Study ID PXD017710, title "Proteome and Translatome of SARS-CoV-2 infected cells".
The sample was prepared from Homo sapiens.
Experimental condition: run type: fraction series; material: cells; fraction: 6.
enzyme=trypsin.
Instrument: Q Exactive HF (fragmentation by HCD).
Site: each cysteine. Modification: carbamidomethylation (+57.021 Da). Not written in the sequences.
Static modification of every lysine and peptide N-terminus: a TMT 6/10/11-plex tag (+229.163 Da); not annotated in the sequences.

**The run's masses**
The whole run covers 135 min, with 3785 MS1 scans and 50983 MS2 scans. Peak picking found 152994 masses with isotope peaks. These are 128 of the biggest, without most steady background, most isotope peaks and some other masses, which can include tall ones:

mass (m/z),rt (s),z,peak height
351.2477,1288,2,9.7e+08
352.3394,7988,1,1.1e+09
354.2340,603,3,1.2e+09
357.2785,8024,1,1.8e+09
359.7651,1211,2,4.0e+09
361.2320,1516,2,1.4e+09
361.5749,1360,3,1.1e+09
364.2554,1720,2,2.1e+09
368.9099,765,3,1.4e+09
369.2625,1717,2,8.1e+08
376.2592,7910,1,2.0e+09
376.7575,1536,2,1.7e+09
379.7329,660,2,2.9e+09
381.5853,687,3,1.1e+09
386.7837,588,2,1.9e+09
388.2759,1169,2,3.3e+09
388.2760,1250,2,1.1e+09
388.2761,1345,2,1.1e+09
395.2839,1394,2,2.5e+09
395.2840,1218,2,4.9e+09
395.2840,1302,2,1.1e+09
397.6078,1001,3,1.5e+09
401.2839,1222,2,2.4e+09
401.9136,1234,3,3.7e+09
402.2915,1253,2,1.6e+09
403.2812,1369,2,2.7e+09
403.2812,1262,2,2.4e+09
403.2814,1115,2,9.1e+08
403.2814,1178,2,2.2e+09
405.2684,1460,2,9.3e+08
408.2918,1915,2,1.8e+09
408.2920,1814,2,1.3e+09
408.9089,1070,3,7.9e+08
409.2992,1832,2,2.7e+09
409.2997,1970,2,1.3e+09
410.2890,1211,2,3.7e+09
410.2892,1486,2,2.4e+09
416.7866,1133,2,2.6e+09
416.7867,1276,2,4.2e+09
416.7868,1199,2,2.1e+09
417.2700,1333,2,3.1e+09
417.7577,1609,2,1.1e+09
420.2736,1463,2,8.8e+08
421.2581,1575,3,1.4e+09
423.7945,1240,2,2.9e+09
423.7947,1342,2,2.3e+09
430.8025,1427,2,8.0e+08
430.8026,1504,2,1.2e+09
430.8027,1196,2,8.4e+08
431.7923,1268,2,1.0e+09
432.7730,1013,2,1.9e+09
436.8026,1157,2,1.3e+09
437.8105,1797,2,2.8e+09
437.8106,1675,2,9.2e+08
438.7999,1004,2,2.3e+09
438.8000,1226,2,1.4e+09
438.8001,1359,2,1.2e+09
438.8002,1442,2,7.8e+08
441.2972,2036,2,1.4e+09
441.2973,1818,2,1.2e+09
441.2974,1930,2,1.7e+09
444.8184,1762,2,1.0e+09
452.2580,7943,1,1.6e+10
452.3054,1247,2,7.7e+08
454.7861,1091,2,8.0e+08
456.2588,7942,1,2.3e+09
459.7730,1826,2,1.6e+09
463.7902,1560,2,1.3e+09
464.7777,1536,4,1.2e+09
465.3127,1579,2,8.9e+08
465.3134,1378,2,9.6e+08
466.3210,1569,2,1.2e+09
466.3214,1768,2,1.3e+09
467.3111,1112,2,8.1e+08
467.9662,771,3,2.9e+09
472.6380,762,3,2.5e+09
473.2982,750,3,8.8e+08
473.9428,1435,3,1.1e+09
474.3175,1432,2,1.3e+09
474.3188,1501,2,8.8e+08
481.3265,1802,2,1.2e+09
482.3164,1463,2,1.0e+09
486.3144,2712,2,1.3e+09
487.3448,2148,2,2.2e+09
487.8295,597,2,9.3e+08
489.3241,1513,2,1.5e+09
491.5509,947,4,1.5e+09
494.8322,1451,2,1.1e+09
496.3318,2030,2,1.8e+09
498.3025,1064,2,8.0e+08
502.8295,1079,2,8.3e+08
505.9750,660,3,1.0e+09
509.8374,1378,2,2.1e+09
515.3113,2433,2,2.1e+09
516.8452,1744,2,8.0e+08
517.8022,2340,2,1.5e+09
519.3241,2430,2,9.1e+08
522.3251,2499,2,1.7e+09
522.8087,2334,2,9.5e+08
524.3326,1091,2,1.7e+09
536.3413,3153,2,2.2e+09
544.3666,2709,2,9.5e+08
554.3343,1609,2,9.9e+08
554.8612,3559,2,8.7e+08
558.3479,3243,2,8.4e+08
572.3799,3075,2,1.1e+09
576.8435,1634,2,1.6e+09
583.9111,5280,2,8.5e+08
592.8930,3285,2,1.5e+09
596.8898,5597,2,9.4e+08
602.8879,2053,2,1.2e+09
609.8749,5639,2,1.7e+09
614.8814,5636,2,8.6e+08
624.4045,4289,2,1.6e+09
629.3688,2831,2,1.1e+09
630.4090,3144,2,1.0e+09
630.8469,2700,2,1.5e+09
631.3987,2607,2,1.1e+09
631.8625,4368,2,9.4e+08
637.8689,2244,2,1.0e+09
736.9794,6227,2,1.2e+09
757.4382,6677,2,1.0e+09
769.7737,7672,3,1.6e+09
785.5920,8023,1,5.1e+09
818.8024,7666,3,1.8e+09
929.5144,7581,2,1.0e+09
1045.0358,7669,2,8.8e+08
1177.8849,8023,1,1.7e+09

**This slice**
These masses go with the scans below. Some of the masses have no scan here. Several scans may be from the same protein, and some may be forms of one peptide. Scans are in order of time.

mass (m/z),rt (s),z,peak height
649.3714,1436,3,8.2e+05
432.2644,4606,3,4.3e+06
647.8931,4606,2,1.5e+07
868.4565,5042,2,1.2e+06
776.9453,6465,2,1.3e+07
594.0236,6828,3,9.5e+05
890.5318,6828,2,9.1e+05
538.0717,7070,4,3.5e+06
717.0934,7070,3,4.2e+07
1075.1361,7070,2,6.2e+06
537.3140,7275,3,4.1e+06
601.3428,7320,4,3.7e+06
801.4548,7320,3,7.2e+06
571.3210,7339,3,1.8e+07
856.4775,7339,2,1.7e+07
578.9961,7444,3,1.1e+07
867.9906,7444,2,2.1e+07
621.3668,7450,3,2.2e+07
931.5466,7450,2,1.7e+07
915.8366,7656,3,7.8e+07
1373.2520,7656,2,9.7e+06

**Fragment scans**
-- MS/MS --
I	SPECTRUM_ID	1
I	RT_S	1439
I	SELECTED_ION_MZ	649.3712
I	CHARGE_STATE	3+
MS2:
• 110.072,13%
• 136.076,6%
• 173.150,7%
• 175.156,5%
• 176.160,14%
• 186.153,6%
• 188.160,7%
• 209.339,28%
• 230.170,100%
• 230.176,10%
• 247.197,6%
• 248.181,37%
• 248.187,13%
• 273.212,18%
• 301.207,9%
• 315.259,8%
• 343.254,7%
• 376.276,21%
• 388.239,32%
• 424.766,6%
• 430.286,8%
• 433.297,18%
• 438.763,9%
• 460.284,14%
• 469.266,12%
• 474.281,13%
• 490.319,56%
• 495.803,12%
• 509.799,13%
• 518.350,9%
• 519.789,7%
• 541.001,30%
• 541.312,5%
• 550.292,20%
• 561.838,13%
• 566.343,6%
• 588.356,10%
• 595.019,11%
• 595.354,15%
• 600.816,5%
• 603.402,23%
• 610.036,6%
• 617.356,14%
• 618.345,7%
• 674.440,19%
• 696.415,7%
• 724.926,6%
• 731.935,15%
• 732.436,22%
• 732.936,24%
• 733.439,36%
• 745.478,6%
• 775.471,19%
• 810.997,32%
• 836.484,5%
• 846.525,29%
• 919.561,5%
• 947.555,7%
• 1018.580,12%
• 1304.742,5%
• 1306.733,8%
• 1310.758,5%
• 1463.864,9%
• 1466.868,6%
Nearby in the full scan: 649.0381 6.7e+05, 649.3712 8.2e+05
Leading candidate: GEGGNGLLAAMQGAIK at M+1 55%; or something else 45%
Source protein: Ryanodine receptor 3 (RYR3, Q15413), if the peptide is right
Fragment matches: 230.17 intact tag, 388.24 a2, 376.28 y1, 474.28 y7^2, 509.80 y8^2, 438.76 y6^2, 947.56 y7, 566.34 y9^2, 745.48 y5

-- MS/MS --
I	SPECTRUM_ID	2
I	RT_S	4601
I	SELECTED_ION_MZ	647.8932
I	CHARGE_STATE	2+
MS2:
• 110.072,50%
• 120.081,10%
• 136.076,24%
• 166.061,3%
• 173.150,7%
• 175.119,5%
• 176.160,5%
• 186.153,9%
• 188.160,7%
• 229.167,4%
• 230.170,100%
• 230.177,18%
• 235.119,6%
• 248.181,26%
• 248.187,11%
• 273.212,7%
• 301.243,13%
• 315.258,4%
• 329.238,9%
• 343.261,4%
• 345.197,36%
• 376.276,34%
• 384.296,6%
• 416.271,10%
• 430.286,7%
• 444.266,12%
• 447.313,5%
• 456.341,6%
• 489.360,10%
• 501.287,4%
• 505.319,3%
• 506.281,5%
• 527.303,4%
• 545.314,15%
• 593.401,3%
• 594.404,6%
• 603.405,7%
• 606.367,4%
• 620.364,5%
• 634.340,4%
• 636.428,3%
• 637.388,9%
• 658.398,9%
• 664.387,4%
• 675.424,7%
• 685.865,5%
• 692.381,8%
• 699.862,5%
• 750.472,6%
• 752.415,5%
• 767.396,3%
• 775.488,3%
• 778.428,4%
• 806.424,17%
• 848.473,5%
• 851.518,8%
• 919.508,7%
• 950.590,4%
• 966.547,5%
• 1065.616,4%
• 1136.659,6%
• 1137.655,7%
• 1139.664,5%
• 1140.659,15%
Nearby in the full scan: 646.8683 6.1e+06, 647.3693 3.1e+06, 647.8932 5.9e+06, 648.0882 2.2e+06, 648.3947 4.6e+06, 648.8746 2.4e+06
Leading candidate: DVTFNLK 99%
Source protein: Oxysterol-binding protein-related protein 9 (OSBPL9, Q96SU4)
Fragment matches: 230.17 intact tag, 345.20 b1, 376.28 y1, 806.42 b5, 545.31 b3, 444.27 b2, 489.36 y2, 120.08 imm F, 416.27 a2, 692.38 b4, 851.52 y5, 603.41 y3, 919.51 b6, 750.47 y4, 664.39 a4, 778.43 a5, 950.59 y6, 527.30 b3-H2O

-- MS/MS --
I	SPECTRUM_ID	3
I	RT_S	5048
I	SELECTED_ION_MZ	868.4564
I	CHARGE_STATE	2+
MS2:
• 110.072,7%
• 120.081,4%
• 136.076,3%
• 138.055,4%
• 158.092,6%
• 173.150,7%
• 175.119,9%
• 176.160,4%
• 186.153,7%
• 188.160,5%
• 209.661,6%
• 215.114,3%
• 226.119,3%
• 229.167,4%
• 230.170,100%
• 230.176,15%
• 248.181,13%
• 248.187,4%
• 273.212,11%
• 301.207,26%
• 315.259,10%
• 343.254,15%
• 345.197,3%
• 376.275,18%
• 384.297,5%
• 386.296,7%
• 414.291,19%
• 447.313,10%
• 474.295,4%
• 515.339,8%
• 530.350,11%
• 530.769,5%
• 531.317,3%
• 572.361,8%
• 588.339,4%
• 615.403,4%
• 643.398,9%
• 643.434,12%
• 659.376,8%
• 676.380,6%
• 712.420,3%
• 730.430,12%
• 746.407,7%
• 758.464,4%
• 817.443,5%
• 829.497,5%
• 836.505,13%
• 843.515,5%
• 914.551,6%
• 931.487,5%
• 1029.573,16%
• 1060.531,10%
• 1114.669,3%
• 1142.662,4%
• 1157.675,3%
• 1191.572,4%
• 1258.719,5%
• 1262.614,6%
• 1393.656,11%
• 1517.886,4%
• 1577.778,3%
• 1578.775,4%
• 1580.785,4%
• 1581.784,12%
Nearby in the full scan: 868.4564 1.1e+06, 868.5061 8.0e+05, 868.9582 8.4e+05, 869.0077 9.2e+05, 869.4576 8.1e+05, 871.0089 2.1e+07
Leading candidate: IMGGASANEMLLSGR 99%
Source protein: Chromodomain Y-like protein (CDYL, Q9Y232)
Fragment matches: 230.17 intact tag, 343.25 b1, 1393.66 y14, 1060.53 b9, 315.26 a1, 175.12 y1, 659.38 b5, 746.41 b6, 1262.61 y13, 676.38 y6, 158.09 y1-NH3, 817.44 b7, 931.49 b8, 588.34 b4, 474.30 b2, 1191.57 b10, 531.32 b3, 215.11 y2-NH3
Likely interfering peptide: AITGASLADIM[Oxidation]AK (2+, m/z 868.51): 376.28 y1, 414.29 b2, 447.31 y2, 515.34 b3, 572.36 b4, 643.40 b5, 730.43 b6, 843.52 b7, 914.55 b8, 1029.57 b9, 1142.66 b10

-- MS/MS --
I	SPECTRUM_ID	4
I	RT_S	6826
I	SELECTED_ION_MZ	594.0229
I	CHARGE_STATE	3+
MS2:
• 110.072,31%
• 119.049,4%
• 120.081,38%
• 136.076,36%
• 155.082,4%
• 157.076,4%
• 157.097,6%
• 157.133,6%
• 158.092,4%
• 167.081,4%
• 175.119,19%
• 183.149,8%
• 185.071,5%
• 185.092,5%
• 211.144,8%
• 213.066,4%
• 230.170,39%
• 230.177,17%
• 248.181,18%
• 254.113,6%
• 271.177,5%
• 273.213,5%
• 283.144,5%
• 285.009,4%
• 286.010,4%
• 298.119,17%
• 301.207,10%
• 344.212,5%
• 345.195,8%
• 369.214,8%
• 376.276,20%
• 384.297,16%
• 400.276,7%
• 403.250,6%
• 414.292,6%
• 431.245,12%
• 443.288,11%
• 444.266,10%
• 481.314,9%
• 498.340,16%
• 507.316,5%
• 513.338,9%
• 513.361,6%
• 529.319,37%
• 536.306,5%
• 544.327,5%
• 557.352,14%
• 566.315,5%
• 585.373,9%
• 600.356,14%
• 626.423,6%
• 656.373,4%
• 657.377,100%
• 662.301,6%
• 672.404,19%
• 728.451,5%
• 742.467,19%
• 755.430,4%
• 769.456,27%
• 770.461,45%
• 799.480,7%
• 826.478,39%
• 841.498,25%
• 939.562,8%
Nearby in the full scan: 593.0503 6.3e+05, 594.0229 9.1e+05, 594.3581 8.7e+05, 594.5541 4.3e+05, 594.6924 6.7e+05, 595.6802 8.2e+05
Leading candidate: ALDAGLALGPSSPLLR 99%
Source protein: BLOC-2 complex member HPS6 (HPS6, Q86YV9)
Fragment matches: 657.38 b5, 770.46 b6, 230.17 intact tag, 826.48 y8, 529.32 b3, 769.46 y7, 841.50 b7, 742.47 a6, 175.12 y1, 672.40 y6, 498.34 y4, 600.36 b4, 301.21 b1, 585.37 y5, 481.31 y4-NH3, 211.14 int. PL, 939.56 y9, 183.15 int. PL-CO, 414.29 b2, 157.10 int. PS-CO, 185.09 int. PS, 273.21 a1, 271.18 y2-NH3, 155.08 int. GP, 167.08 int. PS-H2O, 158.09 y1-NH3

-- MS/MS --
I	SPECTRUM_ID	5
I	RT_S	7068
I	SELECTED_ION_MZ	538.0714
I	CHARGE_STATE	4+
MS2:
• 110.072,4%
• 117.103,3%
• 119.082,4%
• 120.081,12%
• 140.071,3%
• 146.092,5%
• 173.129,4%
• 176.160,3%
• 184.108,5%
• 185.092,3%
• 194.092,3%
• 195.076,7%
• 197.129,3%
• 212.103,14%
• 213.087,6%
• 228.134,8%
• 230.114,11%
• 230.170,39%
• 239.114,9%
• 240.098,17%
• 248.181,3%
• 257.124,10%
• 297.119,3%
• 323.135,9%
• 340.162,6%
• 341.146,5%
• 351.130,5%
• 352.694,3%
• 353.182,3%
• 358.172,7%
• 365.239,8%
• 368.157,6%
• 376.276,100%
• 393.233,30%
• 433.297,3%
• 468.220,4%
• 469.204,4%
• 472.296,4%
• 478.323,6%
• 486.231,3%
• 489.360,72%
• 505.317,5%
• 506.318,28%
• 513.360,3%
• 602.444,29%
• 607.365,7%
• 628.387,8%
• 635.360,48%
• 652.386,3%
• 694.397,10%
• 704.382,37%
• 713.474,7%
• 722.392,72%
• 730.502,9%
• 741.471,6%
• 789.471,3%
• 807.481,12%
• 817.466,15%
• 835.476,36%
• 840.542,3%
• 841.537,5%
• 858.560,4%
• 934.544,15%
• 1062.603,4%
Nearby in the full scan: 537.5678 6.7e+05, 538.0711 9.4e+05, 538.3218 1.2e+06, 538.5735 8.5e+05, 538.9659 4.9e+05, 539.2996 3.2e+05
Leading candidate: YLESLVQTQQQLIK 99%
Source protein: Sorting nexin-2 (SNX2, O60749)
Fragment matches: 376.28 y1, 722.39 b4, 489.36 y2, 635.36 b3, 230.17 intact tag, 704.38 b4-H2O, 835.48 b5, 393.23 b1, 602.44 y3, 506.32 b2, 934.54 b6, 817.47 b5-H2O, 212.10 int. QT-H2O, 807.48 a5, 230.11 int. QT, 257.12 int. QQ, 694.40 a4, 730.50 y4, 365.24 a1, 228.13 int. VQ, 713.47 y4-NH3, 358.17 int. QTQ, 607.37 a3, 340.16 int. QTQ-H2O, 478.32 a2, 841.54 y5-NH3, 858.56 y5, 1062.60 b7, 486.23 int. QTQQ

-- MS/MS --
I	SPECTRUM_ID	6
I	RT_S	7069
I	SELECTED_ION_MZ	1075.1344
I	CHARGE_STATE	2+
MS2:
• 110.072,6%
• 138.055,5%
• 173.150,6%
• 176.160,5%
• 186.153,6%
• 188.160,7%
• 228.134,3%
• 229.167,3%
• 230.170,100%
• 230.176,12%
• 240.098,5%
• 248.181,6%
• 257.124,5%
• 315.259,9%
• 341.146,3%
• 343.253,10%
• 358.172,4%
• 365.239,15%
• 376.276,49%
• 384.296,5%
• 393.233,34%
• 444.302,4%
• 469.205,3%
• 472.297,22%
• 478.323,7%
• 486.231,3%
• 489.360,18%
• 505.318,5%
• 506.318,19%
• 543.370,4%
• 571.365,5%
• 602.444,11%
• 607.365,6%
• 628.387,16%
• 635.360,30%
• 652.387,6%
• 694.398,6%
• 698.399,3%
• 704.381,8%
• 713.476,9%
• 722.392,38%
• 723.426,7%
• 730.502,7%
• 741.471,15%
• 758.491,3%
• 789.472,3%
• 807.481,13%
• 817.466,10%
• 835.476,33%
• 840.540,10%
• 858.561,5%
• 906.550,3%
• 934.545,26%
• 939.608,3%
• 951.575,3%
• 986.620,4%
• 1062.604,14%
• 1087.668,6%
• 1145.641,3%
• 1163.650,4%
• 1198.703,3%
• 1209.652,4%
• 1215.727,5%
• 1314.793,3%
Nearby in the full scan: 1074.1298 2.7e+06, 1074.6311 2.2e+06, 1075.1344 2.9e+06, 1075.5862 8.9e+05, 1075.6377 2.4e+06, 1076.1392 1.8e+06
The same neutral mass as scan 5, in a different charge state and at about the same time. The peaks in common include that scan's b5, b6, b7, y1, y2, y3, y4 and y5.
Leading candidate: YLESLVQTQQQLIK 99%
Source protein: Sorting nexin-2 (SNX2, O60749)
Fragment matches: 230.17 intact tag, 376.28 y1, 722.39 b4, 393.23 b1, 835.48 b5, 635.36 b3, 934.55 b6, 506.32 b2, 489.36 y2, 365.24 a1, 1062.60 b7, 807.48 a5, 602.44 y3, 817.47 b5-H2O, 713.48 y4-NH3, 704.38 b4-H2O, 730.50 y4, 478.32 a2, 607.37 a3, 1087.67 y7, 694.40 a4, 858.56 y5, 257.12 int. QQ, 1215.73 y8, 986.62 y6, 358.17 int. QTQ, 1163.65 b8, 1145.64 b8-H2O, 906.55 a6, 228.13 int. VQ, 1198.70 y8-NH3, 486.23 int. QTQQ, 1314.79 y9

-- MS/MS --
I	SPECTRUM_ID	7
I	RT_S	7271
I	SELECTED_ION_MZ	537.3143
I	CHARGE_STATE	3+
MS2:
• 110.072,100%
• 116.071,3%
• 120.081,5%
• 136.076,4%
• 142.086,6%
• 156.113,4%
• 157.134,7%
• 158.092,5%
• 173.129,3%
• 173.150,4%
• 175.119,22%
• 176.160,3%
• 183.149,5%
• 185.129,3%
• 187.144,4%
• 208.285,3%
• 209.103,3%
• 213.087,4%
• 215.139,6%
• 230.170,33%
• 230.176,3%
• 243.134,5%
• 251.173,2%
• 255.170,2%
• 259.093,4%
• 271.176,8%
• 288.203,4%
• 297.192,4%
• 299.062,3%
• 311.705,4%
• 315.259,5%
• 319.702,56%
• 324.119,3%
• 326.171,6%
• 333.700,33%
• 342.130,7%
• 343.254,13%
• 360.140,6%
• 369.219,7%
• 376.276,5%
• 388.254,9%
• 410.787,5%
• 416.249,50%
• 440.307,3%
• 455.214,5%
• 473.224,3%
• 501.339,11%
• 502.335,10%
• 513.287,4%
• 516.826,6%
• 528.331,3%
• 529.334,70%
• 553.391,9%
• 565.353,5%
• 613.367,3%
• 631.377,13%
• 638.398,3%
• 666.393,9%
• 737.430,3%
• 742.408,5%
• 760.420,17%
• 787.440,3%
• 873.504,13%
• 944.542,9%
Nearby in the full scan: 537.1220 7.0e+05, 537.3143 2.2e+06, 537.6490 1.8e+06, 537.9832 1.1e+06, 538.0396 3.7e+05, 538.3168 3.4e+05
Leading candidate: WIHALEETILR 99%
Source protein: Oxysterol-binding protein-related protein 9 (OSBPL9, Q96SU4)
Fragment matches: 110.07 imm H, 529.33 b2, 416.25 b1, 230.17 intact tag, 333.70 b3^2, 175.12 y1, 760.42 y6, 873.50 y7, 631.38 y5, 501.34 a2, 502.34 y4, 944.54 y8, 388.25 a1, 666.39 b3, 271.18 y2-NH3, 369.22 b4^2, 342.13 int. EET-H2O, 157.13 int. AL-CO, 215.14 int. TI, 360.14 int. EET, 158.09 y1-NH3, 742.41 y6-H2O, 243.13 int. LE, 288.20 y2, 187.14 int. TI-CO, 259.09 int. EE, 185.13 int. AL, 737.43 b4, 638.40 a3, 613.37 y5-H2O, 209.10 int. HA, 473.22 int. LEET

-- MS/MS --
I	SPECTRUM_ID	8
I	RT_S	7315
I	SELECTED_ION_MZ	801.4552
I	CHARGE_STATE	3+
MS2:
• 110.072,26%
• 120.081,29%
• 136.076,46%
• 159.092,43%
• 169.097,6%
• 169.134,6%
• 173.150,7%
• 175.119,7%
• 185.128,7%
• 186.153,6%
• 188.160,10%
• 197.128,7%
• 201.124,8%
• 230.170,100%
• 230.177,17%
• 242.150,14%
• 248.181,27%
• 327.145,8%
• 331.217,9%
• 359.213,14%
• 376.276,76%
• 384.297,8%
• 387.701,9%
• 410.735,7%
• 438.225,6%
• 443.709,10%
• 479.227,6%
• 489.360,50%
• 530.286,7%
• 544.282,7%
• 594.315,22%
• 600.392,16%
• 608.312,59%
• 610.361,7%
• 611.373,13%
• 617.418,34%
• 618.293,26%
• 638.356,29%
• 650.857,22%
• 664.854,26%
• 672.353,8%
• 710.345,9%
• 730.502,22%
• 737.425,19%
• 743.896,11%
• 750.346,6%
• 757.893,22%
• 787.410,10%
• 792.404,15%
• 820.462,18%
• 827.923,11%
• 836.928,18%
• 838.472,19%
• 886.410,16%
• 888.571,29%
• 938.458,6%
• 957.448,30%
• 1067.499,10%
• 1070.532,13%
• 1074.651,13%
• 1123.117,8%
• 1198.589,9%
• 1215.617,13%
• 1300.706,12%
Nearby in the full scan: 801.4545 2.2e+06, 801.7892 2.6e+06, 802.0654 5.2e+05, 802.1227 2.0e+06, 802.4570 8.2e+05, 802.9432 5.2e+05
Leading candidate: ESGDREALQLWSALQLK 99%
Source protein: Ketosamine-3-kinase (FN3KRP, Q9HA64)
Fragment matches: 230.17 intact tag, 376.28 y1, 608.31 b9^2, 489.36 y2, 159.09 imm W, 617.42 y3, 957.45 b7-NH3, 888.57 y6, 618.29 b4, 664.85 b10^2, 730.50 y4, 757.89 b11^2, 836.93 b13^2, 600.39 y3-NH3, 886.41 b6-NH3, 792.40 b12-H2O^2, 242.15 int. LQ, 359.21 b1, 1074.65 y7, 1215.62 b9, 1070.53 b8-NH3, 827.92 b13-H2O^2, 443.71 b6-NH3^2, 387.70 b5^2, 331.22 a1, 1198.59 b9-NH3, 544.28 b8^2, 185.13 int. AL, 479.23 b7-NH3^2

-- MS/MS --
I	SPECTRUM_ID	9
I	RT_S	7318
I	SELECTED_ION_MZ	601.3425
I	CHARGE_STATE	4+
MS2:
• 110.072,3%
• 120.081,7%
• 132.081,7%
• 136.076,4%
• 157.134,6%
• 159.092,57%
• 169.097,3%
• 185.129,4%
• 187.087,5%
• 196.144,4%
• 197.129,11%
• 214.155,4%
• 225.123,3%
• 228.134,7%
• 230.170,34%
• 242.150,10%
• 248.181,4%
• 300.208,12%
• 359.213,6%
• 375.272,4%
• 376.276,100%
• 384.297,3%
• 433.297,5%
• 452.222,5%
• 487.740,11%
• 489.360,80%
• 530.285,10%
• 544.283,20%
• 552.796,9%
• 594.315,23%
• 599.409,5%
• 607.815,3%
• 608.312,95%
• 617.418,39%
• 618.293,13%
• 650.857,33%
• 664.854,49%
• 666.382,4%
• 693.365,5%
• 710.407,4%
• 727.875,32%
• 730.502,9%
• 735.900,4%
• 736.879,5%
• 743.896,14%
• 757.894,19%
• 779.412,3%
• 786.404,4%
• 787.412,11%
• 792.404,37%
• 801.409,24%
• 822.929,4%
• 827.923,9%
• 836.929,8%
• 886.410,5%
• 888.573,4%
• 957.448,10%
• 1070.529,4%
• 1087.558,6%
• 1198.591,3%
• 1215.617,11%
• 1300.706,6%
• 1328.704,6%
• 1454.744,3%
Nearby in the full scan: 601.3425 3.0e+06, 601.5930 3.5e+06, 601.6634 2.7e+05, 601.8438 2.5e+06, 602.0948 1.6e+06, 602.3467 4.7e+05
The same neutral mass as scan 8, in a different charge state and at about the same time. Shared peaks include that scan's b10^2, b11^2, b13^2, y1, y2, y3, y4 and y6.
Leading candidate: ESGDREALQLWSALQLK 99%
Source protein: Ketosamine-3-kinase (FN3KRP, Q9HA64)
Fragment matches: 376.28 y1, 608.31 b9^2, 489.36 y2, 159.09 imm W, 664.85 b10^2, 617.42 y3, 792.40 b12-H2O^2, 230.17 intact tag, 801.41 b12^2, 544.28 b8^2, 757.89 b11^2, 618.29 b4, 1215.62 b9, 487.74 b7^2, 957.45 b7-NH3, 242.15 int. LQ, 827.92 b13-H2O^2, 730.50 y4, 836.93 b13^2, 1328.70 b10, 1087.56 b8, 1300.71 a10, 359.21 b1, 157.13 int. AL-CO, 886.41 b6-NH3, 452.22 b6^2, 599.41 y3-H2O, 888.57 y6, 1070.53 b8-NH3, 214.16 int. LQ-CO, 185.13 int. AL, 1198.59 b9-NH3

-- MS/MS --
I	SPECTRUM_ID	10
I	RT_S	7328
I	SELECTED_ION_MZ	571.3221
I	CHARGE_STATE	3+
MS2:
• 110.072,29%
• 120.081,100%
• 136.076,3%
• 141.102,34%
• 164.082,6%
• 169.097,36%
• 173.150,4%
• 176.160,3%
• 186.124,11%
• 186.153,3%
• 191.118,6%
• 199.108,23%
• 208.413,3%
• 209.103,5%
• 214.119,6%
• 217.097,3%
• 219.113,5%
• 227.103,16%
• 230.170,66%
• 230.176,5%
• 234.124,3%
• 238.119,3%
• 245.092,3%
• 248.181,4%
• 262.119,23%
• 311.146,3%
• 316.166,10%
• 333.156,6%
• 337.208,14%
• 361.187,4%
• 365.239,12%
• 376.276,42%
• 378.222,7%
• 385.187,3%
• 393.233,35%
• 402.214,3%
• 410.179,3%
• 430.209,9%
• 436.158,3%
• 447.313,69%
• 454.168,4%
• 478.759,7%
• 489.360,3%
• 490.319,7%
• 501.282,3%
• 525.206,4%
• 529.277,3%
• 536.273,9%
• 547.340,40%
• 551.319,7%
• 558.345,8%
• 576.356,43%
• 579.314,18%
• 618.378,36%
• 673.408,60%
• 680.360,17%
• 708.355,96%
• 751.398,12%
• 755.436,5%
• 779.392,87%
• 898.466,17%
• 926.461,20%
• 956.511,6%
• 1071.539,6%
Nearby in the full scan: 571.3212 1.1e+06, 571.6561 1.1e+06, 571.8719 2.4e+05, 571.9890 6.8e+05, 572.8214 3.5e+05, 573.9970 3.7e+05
Leading candidate: YWEAFLPEAK 99%
Source protein: Sorting nexin-2 (SNX2, O60749) (or a close relative)
Fragment matches: 120.08 imm F, 708.36 b3, 779.39 b4, 447.31 y2, 230.17 intact tag, 673.41 y4, 576.36 y3, 376.28 y1, 393.23 b1, 199.11 int. PE-CO, 926.46 b5, 579.31 b2, 898.47 a5, 680.36 a3, 227.10 int. PE, 337.21 y4^2, 751.40 a4, 365.24 a1, 558.35 y3-H2O, 551.32 a2, 191.12 int. AF-CO, 219.11 int. AF, 136.08 imm Y

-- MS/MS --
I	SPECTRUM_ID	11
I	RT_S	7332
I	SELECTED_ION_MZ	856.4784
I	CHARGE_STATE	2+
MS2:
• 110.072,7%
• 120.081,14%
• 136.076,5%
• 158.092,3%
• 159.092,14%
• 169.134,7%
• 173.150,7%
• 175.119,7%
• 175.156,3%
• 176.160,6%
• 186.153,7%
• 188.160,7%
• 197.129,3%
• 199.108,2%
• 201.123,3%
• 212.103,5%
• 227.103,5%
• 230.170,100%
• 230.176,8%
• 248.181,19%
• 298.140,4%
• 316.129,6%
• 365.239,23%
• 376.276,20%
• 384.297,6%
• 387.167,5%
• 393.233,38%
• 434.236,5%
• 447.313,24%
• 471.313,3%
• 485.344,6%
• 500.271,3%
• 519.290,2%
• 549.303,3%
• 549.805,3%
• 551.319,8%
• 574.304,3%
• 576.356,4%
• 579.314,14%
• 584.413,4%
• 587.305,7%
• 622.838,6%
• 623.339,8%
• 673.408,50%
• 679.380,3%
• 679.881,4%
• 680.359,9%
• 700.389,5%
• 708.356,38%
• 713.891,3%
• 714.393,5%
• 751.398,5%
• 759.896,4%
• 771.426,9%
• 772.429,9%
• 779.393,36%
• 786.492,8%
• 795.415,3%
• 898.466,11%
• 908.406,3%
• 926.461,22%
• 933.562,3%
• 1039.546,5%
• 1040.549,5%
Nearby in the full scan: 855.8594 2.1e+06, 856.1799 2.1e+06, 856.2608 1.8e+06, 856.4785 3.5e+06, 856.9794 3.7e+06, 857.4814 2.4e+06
Same neutral mass as scan 10, at another charge and at about the same time. Recurring here: scan 10's b2, b3, b4, b5, y1, y2, y3 and y4.
Leading candidate: YWEAFLPEAK 99%
Source protein: Sorting nexin-2 (SNX2, O60749) (or a close relative)
Fragment matches: 230.17 intact tag, 673.41 y4, 708.36 b3, 393.23 b1, 779.39 b4, 447.31 y2, 365.24 a1, 926.46 b5, 376.28 y1, 579.31 b2, 159.09 imm W, 120.08 imm F, 898.47 a5, 680.36 a3, 786.49 y5, 551.32 a2, 316.13 int. WE, 387.17 int. WEA, 1040.55 b6 iso1, 1039.55 b6, 136.08 imm Y, 227.10 int. PE, 751.40 a4, 576.36 y3, 298.14 int. PEA, 933.56 y6, 199.11 int. PE-CO

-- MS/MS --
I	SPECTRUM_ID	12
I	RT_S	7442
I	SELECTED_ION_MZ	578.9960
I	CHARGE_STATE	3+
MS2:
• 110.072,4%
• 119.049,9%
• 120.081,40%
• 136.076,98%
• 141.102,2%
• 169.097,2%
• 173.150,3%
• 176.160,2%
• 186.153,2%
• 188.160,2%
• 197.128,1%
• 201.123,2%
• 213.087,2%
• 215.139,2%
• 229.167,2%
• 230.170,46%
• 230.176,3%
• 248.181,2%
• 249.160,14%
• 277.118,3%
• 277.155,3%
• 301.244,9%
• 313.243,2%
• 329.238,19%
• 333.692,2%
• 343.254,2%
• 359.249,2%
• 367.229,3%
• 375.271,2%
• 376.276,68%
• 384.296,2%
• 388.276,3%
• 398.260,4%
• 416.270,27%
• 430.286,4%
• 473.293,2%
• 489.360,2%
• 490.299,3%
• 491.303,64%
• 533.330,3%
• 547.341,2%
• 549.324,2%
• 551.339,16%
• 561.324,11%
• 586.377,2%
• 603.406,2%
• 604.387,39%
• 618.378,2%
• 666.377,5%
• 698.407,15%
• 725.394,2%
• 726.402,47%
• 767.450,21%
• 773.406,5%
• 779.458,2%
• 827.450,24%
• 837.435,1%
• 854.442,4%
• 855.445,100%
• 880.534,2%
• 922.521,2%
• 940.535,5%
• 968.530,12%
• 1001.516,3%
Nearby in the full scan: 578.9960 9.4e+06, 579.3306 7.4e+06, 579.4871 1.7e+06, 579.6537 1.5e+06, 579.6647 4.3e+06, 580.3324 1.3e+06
Leading candidate: VSYFEIYLDK 99%
Source protein: Kinesin-1 heavy chain (KIF5B, P33176) (or a close relative)
Fragment matches: 855.45 b5, 136.08 imm Y, 376.28 y1, 491.30 y2, 726.40 b4, 230.17 intact tag, 120.08 imm F, 604.39 y3, 416.27 b2, 827.45 a5, 767.45 y4, 329.24 b1, 551.34 a3, 698.41 a4, 249.16 int. IY-CO, 968.53 b6, 561.32 b3-H2O, 301.24 a1, 940.54 a6, 398.26 b2-H2O, 277.16 int. IY, 277.12 int. FE, 388.28 a2, 586.38 y3-H2O, 473.29 y2-H2O, 359.25 y1-NH3, 880.53 y5, 837.44 b5-H2O

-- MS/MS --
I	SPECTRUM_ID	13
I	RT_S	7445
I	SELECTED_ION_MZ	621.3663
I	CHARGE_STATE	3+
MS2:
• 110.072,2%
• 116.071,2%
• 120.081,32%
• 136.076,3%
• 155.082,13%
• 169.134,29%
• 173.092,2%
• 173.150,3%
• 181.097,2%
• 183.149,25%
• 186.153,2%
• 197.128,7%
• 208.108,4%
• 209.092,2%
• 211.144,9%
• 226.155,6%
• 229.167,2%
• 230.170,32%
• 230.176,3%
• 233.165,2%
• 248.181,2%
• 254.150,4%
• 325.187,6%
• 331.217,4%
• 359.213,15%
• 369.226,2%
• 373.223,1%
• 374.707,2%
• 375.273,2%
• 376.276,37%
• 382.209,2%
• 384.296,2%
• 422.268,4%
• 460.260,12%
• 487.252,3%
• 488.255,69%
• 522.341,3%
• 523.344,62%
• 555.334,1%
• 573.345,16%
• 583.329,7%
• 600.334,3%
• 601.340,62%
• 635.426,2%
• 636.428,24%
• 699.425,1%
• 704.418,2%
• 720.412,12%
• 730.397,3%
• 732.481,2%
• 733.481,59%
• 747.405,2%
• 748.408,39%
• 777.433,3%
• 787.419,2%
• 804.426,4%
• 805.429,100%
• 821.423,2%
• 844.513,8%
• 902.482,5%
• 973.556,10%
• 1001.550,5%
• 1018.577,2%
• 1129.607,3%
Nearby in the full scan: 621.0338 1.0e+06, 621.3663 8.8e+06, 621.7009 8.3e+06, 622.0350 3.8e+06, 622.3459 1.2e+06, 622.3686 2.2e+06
Leading candidate: EEIFGPVQPLFK 99%
Source protein: Aldehyde dehydrogenase X, mitochondrial (ALDH1B1, P30837)
Fragment matches: 805.43 b5, 488.26 b2, 523.34 y2, 601.34 b3, 733.48 y4, 748.41 b4, 376.28 y1, 120.08 imm F, 230.17 intact tag, 169.13 int. PV-CO, 183.15 int. PL-CO, 636.43 y3, 573.35 a3, 359.21 b1, 155.08 int. GP, 720.41 a4, 460.26 a2, 973.56 a7, 211.14 int. PL, 844.51 y5-NH3, 197.13 int. PV, 583.33 b3-H2O, 325.19 int. PVQ, 1001.55 b7, 902.48 b6, 254.15 int. GPV, 331.22 a1, 777.43 a5, 730.40 b4-H2O, 1129.61 b8, 382.21 int. GPVQ, 787.42 b5-H2O

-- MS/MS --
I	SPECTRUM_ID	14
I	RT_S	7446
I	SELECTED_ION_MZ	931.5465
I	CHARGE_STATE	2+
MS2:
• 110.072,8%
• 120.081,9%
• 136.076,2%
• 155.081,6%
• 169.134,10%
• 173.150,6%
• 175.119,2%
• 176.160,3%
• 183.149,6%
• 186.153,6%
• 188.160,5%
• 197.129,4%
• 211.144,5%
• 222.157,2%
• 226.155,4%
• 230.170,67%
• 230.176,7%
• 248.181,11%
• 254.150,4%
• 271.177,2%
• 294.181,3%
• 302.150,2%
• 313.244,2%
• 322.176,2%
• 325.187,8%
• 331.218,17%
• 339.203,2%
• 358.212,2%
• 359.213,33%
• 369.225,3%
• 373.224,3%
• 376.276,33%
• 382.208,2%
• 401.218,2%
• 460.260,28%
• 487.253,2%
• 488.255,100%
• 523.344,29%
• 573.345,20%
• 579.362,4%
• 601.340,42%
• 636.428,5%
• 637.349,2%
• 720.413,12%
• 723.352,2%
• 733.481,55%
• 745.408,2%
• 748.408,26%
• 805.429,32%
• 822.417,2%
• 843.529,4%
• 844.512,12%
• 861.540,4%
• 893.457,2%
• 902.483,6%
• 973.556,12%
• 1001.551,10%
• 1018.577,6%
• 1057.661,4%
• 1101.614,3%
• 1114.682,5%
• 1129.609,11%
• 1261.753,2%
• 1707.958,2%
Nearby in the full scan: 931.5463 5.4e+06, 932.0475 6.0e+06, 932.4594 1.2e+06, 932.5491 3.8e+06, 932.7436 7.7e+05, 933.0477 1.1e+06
Same neutral mass as scan 13, in a different charge state and at about the same time. Shared peaks include that scan's b5, b6, b7, b8, y1, y2, y3 and y4.
Leading candidate: EEIFGPVQPLFK 99%
Source protein: Aldehyde dehydrogenase X, mitochondrial (ALDH1B1, P30837)
Fragment matches: 488.26 b2, 230.17 intact tag, 733.48 y4, 601.34 b3, 359.21 b1, 376.28 y1, 805.43 b5, 523.34 y2, 460.26 a2, 748.41 b4, 573.35 a3, 331.22 a1, 973.56 a7, 844.51 y5-NH3, 720.41 a4, 1129.61 b8, 169.13 int. PV-CO, 1001.55 b7, 120.08 imm F, 325.19 int. PVQ, 902.48 b6, 155.08 int. GP, 183.15 int. PL-CO, 1114.68 y8, 211.14 int. PL, 636.43 y3, 254.15 int. GPV, 197.13 int. PV, 1057.66 y7, 861.54 y5, 1101.61 a8, 1261.75 y9, 401.22 int. FGPV, 339.20 int. QPL, 358.21 int. PLF, 382.21 int. GPVQ, 302.15 int. FGP

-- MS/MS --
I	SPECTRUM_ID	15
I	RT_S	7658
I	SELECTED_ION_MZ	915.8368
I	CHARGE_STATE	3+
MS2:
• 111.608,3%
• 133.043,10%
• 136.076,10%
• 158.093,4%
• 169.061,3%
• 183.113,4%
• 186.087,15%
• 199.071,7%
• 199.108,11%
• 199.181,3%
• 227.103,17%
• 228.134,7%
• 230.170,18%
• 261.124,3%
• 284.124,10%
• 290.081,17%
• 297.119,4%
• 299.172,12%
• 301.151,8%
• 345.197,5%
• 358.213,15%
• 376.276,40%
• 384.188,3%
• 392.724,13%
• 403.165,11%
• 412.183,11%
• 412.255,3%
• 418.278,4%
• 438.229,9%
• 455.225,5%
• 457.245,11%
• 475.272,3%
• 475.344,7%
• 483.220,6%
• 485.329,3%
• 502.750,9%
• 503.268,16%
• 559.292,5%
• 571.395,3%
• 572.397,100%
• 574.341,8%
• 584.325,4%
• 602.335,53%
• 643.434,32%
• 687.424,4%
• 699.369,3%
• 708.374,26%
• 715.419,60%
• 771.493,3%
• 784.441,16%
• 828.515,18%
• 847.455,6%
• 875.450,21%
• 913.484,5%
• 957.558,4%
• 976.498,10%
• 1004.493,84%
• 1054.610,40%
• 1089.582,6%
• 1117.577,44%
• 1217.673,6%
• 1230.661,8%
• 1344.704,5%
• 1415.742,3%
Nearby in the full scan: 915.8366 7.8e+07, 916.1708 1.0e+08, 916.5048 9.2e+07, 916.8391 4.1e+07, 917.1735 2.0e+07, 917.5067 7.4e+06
Leading candidate: DGTVLCELINALYPEGQAPVK 99%
Source protein: Transgelin-2 (TAGLN2, P37802)
Fragment matches: 572.40 y3, 1004.49 b7, 715.42 b5, 602.34 b4, 1117.58 b8, 376.28 y1, 1054.61 y8, 643.43 y4, 875.45 b6, 230.17 intact tag, 828.52 y6, 290.08 int. CE, 227.10 int. PE, 503.27 b3, 186.09 int. NA, 299.17 int. INA, 199.11 int. PE-CO, 412.18 int. PEGQ, 403.17 int. LCE, 284.12 int. PEG, 976.50 a7, 133.04 imm C(cam), 136.08 imm Y, 574.34 a4, 1230.66 b9, 228.13 int. IN, 475.34 y2, 847.46 a6, 483.22 int. PEGQA, 1089.58 a8, 1217.67 y9, 1344.70 b10, 345.20 b1, 957.56 y7, 158.09 int. NA-CO, 687.42 a5, 584.33 b4-H2O, 1415.74 b11, 412.26 int. LINA, 475.27 a3, 771.49 y5, 261.12 int. YP

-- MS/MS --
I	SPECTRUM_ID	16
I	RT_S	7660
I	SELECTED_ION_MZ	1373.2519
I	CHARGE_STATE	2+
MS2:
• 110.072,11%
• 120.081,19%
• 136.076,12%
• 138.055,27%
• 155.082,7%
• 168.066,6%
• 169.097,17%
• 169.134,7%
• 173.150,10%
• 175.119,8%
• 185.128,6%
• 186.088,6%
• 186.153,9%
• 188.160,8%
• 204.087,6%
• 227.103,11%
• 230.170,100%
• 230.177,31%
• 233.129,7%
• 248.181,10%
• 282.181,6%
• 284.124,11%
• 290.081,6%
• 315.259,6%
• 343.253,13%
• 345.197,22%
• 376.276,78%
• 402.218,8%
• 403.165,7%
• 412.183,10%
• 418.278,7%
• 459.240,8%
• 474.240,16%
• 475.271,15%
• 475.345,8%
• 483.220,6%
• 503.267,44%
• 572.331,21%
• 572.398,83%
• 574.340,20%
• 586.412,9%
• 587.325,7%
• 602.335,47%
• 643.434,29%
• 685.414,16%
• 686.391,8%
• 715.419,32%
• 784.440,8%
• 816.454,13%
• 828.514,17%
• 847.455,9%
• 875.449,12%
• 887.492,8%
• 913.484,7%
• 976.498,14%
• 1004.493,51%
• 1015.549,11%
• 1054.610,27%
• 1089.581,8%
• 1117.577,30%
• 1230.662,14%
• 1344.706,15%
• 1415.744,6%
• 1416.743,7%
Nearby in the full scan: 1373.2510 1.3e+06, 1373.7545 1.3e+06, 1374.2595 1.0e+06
The same neutral mass as scan 15, at another charge and at about the same time. The peaks in common include that scan's b10, b11, y1, y2, y3, y4, y6 and y8.
Leading candidate: DGTVLCELINALYPEGQAPVK 99%
Source protein: Transgelin-2 (TAGLN2, P37802)
Fragment matches: 230.17 intact tag, 572.40 y3, 376.28 y1, 1004.49 b7, 602.34 b4, 503.27 b3, 715.42 b5, 1117.58 b8, 643.43 y4, 1054.61 y8, 345.20 b1, 574.34 a4, 828.51 y6, 169.10 int. AP, 474.24 int. TVLC, 475.27 a3, 1344.71 b10, 976.50 a7, 1230.66 b9, 136.08 imm Y, 875.45 b6, 227.10 int. PE, 284.12 int. PEG, 412.18 int. PEGQ, 847.46 a6, 402.22 b2, 475.35 y2, 1089.58 a8, 1416.74 b11 iso1, 403.17 int. LCE, 186.09 int. NA, 290.08 int. CE, 483.22 int. PEGQA, 185.13 int. AL, 1415.74 b11

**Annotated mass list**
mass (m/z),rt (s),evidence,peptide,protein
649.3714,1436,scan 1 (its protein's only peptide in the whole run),GEGGNGLLAAMQGAIK at M+1 (uncertain),"RYR3, if the peptide is right (rests on one peptide)"
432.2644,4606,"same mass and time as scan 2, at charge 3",DVTFNLK,OSBPL9
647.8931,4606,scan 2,DVTFNLK,OSBPL9
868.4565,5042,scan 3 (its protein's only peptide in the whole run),IMGGASANEMLLSGR,CDYL (rests on one peptide)
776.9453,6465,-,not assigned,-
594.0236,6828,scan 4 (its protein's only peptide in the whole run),ALDAGLALGPSSPLLR,HPS6 (rests on one peptide)
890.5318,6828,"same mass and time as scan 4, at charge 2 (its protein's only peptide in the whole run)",ALDAGLALGPSSPLLR,HPS6 (rests on one peptide)
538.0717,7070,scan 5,YLESLVQTQQQLIK,SNX2
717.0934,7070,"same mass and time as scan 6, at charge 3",YLESLVQTQQQLIK,SNX2
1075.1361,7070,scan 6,YLESLVQTQQQLIK,SNX2
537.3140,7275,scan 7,WIHALEETILR,OSBPL9
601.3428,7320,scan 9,ESGDREALQLWSALQLK,FN3KRP
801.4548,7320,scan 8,ESGDREALQLWSALQLK,FN3KRP
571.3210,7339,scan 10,YWEAFLPEAK,SNX2 (or a close relative)
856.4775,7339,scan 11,YWEAFLPEAK,SNX2 (or a close relative)
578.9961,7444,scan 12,VSYFEIYLDK,KIF5B (or a close relative)
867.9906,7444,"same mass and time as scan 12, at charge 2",VSYFEIYLDK,KIF5B (or a close relative)
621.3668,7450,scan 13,EEIFGPVQPLFK,ALDH1B1
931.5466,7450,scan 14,EEIFGPVQPLFK,ALDH1B1
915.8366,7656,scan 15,DGTVLCELINALYPEGQAPVK,TAGLN2
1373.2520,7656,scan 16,DGTVLCELINALYPEGQAPVK,TAGLN2

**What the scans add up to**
- Scans 2 and 7: 2 peptides of Oxysterol-binding protein-related protein 9 (OSBPL9, Q96SU4). These scans cover residues 90-100 and 671-677 of its 736 residues.
- Scans 5, 6, 10 and 11: 2 peptides of Sorting nexin-2 (SNX2, O60749). These scans cover residues 493-516 of its 519 residues. 1 of the peptides could also come from a close relative.